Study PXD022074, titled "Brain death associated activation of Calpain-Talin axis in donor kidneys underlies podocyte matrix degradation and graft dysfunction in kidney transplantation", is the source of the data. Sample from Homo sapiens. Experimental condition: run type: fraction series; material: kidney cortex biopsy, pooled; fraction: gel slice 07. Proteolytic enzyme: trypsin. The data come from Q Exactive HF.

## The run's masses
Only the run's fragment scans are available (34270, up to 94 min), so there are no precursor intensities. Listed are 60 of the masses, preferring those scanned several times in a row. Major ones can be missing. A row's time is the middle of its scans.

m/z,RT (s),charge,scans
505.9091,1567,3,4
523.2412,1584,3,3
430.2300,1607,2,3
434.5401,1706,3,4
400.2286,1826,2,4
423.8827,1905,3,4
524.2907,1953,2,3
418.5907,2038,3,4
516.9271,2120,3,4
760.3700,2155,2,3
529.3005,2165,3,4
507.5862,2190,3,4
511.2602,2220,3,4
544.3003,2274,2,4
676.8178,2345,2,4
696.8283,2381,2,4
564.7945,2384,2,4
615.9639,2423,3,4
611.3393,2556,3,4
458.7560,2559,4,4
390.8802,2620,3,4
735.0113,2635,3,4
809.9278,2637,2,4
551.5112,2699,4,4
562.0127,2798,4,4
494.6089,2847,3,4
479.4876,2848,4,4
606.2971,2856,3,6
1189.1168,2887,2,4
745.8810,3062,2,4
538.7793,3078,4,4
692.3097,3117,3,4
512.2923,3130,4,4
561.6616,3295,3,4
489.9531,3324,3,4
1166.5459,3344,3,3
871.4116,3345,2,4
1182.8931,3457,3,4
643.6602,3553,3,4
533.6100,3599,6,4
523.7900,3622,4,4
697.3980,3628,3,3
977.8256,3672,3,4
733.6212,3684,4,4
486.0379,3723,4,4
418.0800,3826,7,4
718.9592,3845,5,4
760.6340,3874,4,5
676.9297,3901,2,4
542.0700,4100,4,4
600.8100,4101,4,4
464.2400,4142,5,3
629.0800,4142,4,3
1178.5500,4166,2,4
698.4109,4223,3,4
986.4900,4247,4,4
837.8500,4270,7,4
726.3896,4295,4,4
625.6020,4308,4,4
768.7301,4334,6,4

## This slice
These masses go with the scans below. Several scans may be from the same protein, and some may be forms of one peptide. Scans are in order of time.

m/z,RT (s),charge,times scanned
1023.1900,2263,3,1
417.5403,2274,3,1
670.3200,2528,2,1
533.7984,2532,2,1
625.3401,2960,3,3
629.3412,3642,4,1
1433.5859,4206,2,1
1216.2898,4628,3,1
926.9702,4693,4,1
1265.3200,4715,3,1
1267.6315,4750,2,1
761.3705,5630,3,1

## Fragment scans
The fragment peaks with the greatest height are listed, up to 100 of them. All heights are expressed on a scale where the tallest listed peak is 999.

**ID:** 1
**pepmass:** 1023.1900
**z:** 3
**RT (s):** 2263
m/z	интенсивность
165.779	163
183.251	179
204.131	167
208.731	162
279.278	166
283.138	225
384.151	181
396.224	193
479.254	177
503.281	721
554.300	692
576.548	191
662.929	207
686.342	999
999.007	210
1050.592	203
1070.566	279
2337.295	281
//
Top candidate: unknown

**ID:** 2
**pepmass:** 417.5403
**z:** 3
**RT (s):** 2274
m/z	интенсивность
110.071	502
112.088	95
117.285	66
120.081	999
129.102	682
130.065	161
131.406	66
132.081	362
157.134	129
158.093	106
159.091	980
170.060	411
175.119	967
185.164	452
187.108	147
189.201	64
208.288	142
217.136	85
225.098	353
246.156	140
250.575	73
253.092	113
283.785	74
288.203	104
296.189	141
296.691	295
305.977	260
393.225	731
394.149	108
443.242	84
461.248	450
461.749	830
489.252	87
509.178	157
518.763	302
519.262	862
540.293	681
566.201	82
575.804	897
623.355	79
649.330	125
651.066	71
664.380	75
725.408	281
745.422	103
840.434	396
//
Top candidate: WSHDGKFFAR [near certain]
Fragment ions: 175.119 (y1 +R), 246.156 (y2 +A), 393.225 (y3 +F), 540.293 (y4 +F), 725.408 (y6 +GK), 840.434 (y7 +D), 489.252 (y8(2+) +H), 158.093 (y1-17), 225.098 (internal-SH), 253.092 (internal-HD), 110.071 (imm. H), 112.088 (imm. R-17), 120.081 (imm. F), 159.091 (imm. W)

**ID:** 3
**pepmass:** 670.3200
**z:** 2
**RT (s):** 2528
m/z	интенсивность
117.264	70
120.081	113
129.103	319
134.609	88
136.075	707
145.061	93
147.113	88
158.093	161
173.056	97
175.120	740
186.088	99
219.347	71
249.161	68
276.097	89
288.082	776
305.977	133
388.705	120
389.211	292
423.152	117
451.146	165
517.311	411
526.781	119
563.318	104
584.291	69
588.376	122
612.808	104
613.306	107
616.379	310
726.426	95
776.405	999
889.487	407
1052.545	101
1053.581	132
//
Top candidate: N[Deamidated]GDYLC[Carbamidomethyl]VKVDR [near certain]
Fragment ions: 175.120 (y1 +R), 389.211 (y3 +VD), 517.311 (y4 +K), 616.379 (y5 +V), 776.405 (y6 +C[Carbamidomethyl]), 388.705 (y6(2+)), 889.487 (y7 +L), 1052.545 (y8 +Y), 526.781 (y8(2+)), 584.291 (y9(2+) +D), 612.808 (y10(2+) +G), 173.056 (b2 +N[Deamidated]G), 288.082 (b3 +D), 451.146 (b4 +Y), 158.093 (y1-17), 145.061 (a2), 423.152 (a4), 136.075 (imm. Y), 613.306 (y10(2+) iso1)

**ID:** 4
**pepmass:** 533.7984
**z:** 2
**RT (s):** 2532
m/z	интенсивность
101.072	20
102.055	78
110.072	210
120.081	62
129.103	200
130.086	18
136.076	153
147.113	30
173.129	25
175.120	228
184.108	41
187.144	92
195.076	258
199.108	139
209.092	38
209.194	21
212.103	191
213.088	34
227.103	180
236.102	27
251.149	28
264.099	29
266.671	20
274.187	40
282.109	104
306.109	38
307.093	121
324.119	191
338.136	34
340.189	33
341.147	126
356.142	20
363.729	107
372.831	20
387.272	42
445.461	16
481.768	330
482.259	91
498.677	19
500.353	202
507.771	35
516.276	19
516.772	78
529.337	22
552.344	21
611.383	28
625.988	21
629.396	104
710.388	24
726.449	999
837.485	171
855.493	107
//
Top candidate: NPEPELLVR [near certain]
Fragment ions: 175.120 (y1 +R), 274.187 (y2 +V), 387.272 (y3 +L), 500.353 (y4 +L), 629.396 (y5 +E), 726.449 (y6 +P), 363.729 (y6(2+)), 855.493 (y7 +E), 212.103 (b2 +NP), 341.147 (b3 +E), 611.383 (y5-18), 837.485 (y7-18), 195.076 (b2-17), 324.119 (b3-17), 184.108 (a2), 199.108 (internal-PE-28), 209.092 (internal-PE-18), 227.103 (internal-PE), 340.189 (internal-PEL), 102.055 (imm. E)

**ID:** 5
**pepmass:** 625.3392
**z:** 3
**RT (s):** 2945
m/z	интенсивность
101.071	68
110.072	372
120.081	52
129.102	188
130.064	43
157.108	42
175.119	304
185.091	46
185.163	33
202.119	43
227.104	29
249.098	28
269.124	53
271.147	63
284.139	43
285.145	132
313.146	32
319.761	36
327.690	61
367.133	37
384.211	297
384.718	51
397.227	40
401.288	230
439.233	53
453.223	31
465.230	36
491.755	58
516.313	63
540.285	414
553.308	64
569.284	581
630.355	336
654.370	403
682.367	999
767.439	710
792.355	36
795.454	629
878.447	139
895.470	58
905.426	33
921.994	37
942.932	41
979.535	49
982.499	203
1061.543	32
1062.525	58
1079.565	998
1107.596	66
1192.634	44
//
Top candidate: REPWLLPSQHNDIIR [near certain]
Fragment ions: 175.119 (y1 +R), 401.288 (y3 +II), 516.313 (y4 +D), 630.355 (y5 +N), 384.211 (y6(2+) +H), 895.470 (y7 +Q), 982.499 (y8 +S), 491.755 (y8(2+)), 1079.565 (y9 +P), 540.285 (y9(2+)), 1192.634 (y10 +L), 569.284 (b4), 285.145 (b4(2+)), 682.367 (b5 +L), 795.454 (b6 +L), 979.535 (b8 +PS), 1107.596 (b9 +Q), 157.108 (y1-18), 878.447 (y7-17), 439.233 (y7-18(2+)), 1061.543 (y9-18), 1062.525 (y9-17), 269.124 (b2-17), 654.370 (a5), 185.091 (internal-PS), 227.104 (internal-EP), 284.139 (internal-PW), 367.133 (internal-HND), 101.071 (imm. Q), 110.072 (imm. H)

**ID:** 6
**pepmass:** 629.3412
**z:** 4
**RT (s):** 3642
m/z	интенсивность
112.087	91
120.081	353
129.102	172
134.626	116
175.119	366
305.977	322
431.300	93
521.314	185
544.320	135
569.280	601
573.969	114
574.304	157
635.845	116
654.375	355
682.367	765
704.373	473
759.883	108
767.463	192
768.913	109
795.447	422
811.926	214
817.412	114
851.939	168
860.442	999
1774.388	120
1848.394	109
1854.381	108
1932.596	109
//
Compared with scan 5, this peptide measures about 640.34 Da heavier. The peaks in common include scan 5's b4, b5, b6 and y1. Moved by the same mass, divided by the ion's charge: that scan's y6(2+) to 704.373 (y12(2+) here), y8(2+) to 811.926 (y14(2+) here), y9(2+) to 860.442 (y15(2+) here).
Top candidate: REPWLLPSQHNDIIRDALGQR [very likely]
Fragment ions: 175.119 (y1 +R), 544.320 (y5), 521.314 (y9(2+)), 635.845 (y11(2+) +ND), 704.373 (y12(2+) +H), 811.926 (y14(2+) +SQ), 860.442 (y15(2+) +P), 573.969 (y15(3+)), 569.280 (b4), 682.367 (b5 +L), 795.447 (b6 +L), 759.883 (y13-17(2+)), 851.939 (y15-17(2+)), 654.375 (a5), 112.087 (imm. R-17), 574.304 (y15(3+) iso1)

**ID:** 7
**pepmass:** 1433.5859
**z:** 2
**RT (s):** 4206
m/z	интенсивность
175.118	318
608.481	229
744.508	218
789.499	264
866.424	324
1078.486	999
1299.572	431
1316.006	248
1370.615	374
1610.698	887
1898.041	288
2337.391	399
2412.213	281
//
Top candidate: DGSDYEGWC[Carbamidomethyl]WPGSAGYPDFTNPTMR [toss-up]
Fragment ions: 175.118 (y1 +R), 866.424 (y7), 1078.486 (y9 +PD), 1610.698 (y15)

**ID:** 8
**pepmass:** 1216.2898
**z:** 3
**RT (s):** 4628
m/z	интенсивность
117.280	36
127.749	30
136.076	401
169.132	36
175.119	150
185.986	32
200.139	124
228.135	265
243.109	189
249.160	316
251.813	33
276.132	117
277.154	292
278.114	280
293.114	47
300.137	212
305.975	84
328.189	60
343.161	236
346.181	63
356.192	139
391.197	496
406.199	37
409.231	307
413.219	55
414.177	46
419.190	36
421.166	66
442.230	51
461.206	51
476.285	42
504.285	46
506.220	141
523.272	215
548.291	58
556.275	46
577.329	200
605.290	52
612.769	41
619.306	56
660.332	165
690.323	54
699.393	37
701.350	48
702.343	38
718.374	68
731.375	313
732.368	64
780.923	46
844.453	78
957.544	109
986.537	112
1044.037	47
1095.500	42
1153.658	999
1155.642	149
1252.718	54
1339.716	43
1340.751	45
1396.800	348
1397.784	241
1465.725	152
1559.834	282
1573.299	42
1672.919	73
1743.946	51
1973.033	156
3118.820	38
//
Top candidate: LYNLDVFQYELYNPMALYGSVPVLLAHNPHR [near certain]
Fragment ions: 175.119 (y1 +R), 409.231 (y3 +PH), 523.272 (y4 +N), 660.332 (y5 +H), 731.375 (y6 +A), 844.453 (y7 +L), 957.544 (y8 +L), 1153.658 (y10 +PV), 577.329 (y10(2+)), 1252.718 (y11 +V), 1396.800 (y13 +GS), 1559.834 (y14 +Y), 1672.919 (y15 +L), 1743.946 (y16 +A), 986.537 (y18(2+) +PM), 277.154 (b2 +LY), 391.197 (b3 +N), 504.285 (b4 +L), 619.306 (b5 +D), 718.374 (b6 +V), 701.350 (b6-17), 249.160 (a2), 476.285 (a4), 200.139 (internal-NL-28), 228.135 (internal-NL), 276.132 (internal-FQ), 278.114 (internal-YN), 293.114 (internal-YE), 300.137 (internal-PMA), 328.189 (internal-LDV), 343.161 (internal-NLD), 406.199 (internal-YEL), 413.219 (internal-PMAL), 414.177 (internal-NPMA), 442.230 (internal-NLDV), 506.220 (internal-YNLD), 136.076 (imm. Y)

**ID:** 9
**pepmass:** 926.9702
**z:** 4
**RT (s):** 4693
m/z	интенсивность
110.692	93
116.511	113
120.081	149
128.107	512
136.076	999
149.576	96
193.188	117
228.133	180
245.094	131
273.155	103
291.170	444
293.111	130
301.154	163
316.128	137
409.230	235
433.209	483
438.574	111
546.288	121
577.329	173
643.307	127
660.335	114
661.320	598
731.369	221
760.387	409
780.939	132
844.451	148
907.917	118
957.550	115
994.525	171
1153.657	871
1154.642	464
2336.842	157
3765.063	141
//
Top candidate: [Acetyl]-LYNLDVFQYELYNPM[Oxidation]ALYGSVPVLLAHNPHR [long shot]
Fragment ions: 409.230 (y3 +PHR), 660.335 (y5 +HN), 731.369 (y6 +A), 844.451 (y7 +L), 957.550 (y8 +L), 1153.657 (y10 +PV), 577.329 (y10(2+)), 994.525 (y18(2+)), 433.209 (b3 +[Acetyl]-LYN), 546.288 (b4 +L), 661.320 (b5 +D), 760.387 (b6 +V), 301.154 (b2-18), 643.307 (b5-18), 128.107 (a1), 291.170 (a2), 228.133 (internal-NL), 245.094 (internal-PM[Oxidation]), 293.111 (internal-YE), 120.081 (imm. F), 136.076 (imm. Y)

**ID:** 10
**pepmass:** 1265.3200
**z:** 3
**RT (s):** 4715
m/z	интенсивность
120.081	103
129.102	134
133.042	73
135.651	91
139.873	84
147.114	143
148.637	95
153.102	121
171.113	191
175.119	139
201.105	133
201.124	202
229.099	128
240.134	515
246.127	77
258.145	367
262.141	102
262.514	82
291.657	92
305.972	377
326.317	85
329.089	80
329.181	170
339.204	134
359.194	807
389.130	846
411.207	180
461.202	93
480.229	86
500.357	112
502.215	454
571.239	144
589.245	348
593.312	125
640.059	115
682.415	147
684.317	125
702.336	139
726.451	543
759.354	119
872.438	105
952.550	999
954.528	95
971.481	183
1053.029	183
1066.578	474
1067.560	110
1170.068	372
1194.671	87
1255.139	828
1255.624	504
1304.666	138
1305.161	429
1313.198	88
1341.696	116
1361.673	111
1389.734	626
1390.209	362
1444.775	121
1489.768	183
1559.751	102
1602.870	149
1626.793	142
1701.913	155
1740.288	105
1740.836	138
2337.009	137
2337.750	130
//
Top candidate: ISIPMC[Carbamidomethyl]LSLGLVGLSFC[Carbamidomethyl]GADVGGFFKNPEPELLVR selected as M+1 [very likely]
Fragment ions: 175.119 (y1 +R), 500.357 (y4 +LLV), 726.451 (y6 +PE), 952.550 (y8 +PE), 1066.578 (y9 +N), 1194.671 (y10 +K), 1602.870 (y14), 1701.913 (y15 +V), 1053.029 (y19(2+)), 1170.068 (y21(2+) +SF), 1255.139 (y23(2+) +GL), 1304.666 (y24(2+) +V), 1389.734 (y26(2+) +GL), 1489.768 (y28(2+) +SL), 201.124 (b2 +IS), 702.336 (b6), 684.317 (b6-18), 240.134 (internal-SLG-18), 258.145 (internal-SLG), 389.130 (internal-PMC[Carbamidomethyl]), 502.215 (internal-IPMC[Carbamidomethyl]), 589.245 (internal-PMC[Carbamidomethyl]LS), 120.081 (imm. F), 133.042 (imm. C(cam)), 1305.161 (y24(2+) iso1)

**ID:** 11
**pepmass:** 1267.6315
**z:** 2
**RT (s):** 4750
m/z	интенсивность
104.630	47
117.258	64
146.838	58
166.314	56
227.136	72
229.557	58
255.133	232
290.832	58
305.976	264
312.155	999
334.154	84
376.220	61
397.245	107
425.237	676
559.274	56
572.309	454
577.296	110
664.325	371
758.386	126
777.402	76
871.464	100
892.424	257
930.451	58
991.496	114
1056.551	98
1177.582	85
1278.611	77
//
Top candidate: [Delta:H(2)C(2)]-DLGIFWLNAAETWVDISSNTAGK [very likely]
Fragment ions: 376.220 (y4), 577.296 (y6 +SN), 664.325 (y7 +S), 777.402 (y8 +I), 892.424 (y9 +D), 991.496 (y10 +V), 1177.582 (y11 +W), 1278.611 (y12 +T), 255.133 (b2 +[Delta:H(2)C(2)]-DL), 312.155 (b3 +G), 425.237 (b4 +I), 572.309 (b5 +F), 758.386 (b6 +W), 871.464 (b7 +L), 1056.551 (b9 +NA), 559.274 (y6-18), 227.136 (a2), 397.245 (a4), 334.154 (internal-FW)

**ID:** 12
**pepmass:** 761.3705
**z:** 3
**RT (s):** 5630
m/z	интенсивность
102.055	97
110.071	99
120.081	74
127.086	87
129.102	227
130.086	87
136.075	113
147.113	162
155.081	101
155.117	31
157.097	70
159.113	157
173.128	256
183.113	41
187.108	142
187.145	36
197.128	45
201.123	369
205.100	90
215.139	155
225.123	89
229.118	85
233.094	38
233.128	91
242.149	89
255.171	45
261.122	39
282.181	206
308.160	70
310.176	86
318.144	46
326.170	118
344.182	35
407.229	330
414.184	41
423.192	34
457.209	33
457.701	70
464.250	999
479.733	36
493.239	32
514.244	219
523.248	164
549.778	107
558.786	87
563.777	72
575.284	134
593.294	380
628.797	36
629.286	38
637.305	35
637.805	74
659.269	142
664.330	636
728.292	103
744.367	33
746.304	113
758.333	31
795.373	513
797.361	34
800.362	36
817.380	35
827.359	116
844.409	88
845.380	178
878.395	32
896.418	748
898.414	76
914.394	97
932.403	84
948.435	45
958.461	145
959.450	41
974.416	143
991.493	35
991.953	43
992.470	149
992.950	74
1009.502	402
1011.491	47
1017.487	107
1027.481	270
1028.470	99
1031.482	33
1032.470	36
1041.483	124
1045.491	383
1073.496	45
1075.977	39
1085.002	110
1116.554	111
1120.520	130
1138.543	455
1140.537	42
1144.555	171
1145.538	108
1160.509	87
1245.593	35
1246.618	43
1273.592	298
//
Top candidate: LSVSGRDENSVELTMAEGPYK [near certain]
Fragment ions: 147.113 (y1 +K), 310.176 (y2 +Y), 407.229 (y3 +P), 464.250 (y4 +G), 593.294 (y5 +E), 664.330 (y6 +A), 795.373 (y7 +M), 896.418 (y8 +T), 1009.502 (y9 +L), 1138.543 (y10 +E), 948.435 (y17(2+)), 991.953 (y18(2+) +S), 1085.002 (y20(2+) +SV), 201.123 (b2 +LS), 844.409 (b8), 958.461 (b9 +N), 479.733 (b9(2+)), 1045.491 (b10 +S), 523.248 (b10(2+)), 1144.555 (b11 +V), 1273.592 (b12 +E), 637.305 (b12(2+)), 744.367 (b14(2+) +LT), 129.102 (y1-18), 130.086 (y1-17), 575.284 (y5-18), 991.493 (y9-18), 992.470 (y9-17), 183.113 (b2-18), 282.181 (b3-18), 1027.481 (b10-18), 1028.470 (b10-17), 514.244 (b10-18(2+)), 563.777 (b11-18(2+)), 628.797 (b12-17(2+)), 173.128 (a2), 127.086 (internal-GP-28), 155.081 (internal-GP), 159.113 (internal-SV-28), 187.108 (internal-SV), 187.145 (internal-LT-28), 197.128 (internal-LT-18), 205.100 (internal-TM-28), 215.139 (internal-LT), 229.118 (internal-VE), 233.094 (internal-TM), 233.128 (internal-PY-28), 261.122 (internal-PY), 318.144 (internal-GPY), 326.170 (internal-ELT-18), 344.182 (internal-ELT), 102.055 (imm. E), 136.075 (imm. Y)

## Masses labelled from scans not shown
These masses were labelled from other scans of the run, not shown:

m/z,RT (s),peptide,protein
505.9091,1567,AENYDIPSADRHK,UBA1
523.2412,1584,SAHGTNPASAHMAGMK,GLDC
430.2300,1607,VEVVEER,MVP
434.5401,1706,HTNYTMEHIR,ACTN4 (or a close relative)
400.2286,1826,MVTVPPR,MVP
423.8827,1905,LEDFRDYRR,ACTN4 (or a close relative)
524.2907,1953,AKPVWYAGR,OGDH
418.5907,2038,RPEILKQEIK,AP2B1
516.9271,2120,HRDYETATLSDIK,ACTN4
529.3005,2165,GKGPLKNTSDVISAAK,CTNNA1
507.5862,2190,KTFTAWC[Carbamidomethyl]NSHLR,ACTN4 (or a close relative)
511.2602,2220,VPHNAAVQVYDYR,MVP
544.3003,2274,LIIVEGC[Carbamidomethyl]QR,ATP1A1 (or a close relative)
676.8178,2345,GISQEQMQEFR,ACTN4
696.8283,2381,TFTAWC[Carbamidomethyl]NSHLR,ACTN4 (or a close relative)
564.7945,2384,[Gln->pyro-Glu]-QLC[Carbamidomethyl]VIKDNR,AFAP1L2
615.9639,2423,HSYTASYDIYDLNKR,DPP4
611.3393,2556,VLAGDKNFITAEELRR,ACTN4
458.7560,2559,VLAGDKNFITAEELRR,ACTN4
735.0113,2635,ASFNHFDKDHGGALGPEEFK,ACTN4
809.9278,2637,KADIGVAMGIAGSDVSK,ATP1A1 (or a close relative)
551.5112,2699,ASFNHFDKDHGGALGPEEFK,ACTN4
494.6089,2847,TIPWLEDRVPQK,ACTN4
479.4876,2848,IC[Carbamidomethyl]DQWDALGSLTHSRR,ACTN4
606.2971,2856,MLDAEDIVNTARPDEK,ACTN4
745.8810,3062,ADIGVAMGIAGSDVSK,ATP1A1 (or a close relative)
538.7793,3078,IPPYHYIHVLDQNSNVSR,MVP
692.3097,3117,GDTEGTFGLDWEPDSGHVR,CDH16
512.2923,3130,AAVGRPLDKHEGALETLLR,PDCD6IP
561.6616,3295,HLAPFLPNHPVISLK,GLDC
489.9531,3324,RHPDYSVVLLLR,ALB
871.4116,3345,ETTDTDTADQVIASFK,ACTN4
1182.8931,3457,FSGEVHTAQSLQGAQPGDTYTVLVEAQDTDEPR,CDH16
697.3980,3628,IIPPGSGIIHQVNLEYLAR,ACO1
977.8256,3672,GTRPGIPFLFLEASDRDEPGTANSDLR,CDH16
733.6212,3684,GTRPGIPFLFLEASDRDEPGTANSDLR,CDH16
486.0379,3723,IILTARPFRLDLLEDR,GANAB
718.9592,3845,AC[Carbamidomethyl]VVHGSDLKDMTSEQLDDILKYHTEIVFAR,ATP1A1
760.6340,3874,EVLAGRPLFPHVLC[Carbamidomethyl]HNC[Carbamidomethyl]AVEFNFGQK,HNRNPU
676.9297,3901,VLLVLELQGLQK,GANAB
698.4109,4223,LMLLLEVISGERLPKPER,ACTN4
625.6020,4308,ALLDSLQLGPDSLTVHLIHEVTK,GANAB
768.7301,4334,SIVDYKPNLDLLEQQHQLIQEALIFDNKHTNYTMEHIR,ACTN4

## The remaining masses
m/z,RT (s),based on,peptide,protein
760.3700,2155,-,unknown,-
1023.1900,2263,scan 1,unknown,-
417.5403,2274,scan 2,WSHDGKFFAR,EIF3B
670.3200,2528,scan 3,N[Deamidated]GDYLC[Carbamidomethyl]VKVDR,EIF3B
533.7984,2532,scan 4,NPEPELLVR,GANAB
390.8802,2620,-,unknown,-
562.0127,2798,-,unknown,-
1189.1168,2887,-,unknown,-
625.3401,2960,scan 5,REPWLLPSQHNDIIR,GANAB
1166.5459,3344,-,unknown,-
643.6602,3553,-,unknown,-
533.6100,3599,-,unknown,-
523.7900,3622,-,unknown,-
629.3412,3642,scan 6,REPWLLPSQHNDIIRDALGQR,GANAB
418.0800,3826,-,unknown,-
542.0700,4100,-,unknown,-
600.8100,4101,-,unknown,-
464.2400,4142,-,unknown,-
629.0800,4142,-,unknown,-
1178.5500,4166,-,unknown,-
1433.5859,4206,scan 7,DGSDYEGWC[Carbamidomethyl]WPGSAGYPDFTNPTMR (uncertain),"GANAB, if the peptide is right"
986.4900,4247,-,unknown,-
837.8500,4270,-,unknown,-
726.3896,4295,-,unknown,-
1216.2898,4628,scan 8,LYNLDVFQYELYNPMALYGSVPVLLAHNPHR,GANAB
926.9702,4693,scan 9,[Acetyl]-LYNLDVFQYELYNPM[Oxidation]ALYGSVPVLLAHNPHR (only a guess),"GANAB, if the peptide is right"
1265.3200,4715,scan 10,ISIPMC[Carbamidomethyl]LSLGLVGLSFC[Carbamidomethyl]GADVGGFFKNPEPELLVR selected as M+1,GANAB
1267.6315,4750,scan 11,[Delta:H(2)C(2)]-DLGIFWLNAAETWVDISSNTAGK,GANAB
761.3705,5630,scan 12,LSVSGRDENSVELTMAEGPYK,GANAB

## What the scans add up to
- Scans 2 and 3: 2 peptides of Eukaryotic translation initiation factor 3 subunit B (EIF3B, P55884). These scans cover residues 431-440 and 522-532 of its 814 residues.
- Scans 4, 5, 6, 8, 10, 11 and 12: 7 peptides of Neutral alpha-glucosidase AB (GANAB, Q14697). These scans cover residues 128-148, 279-332, 628-662 and 684-704 of its 944 residues. Scans 7 and 9 may belong here too.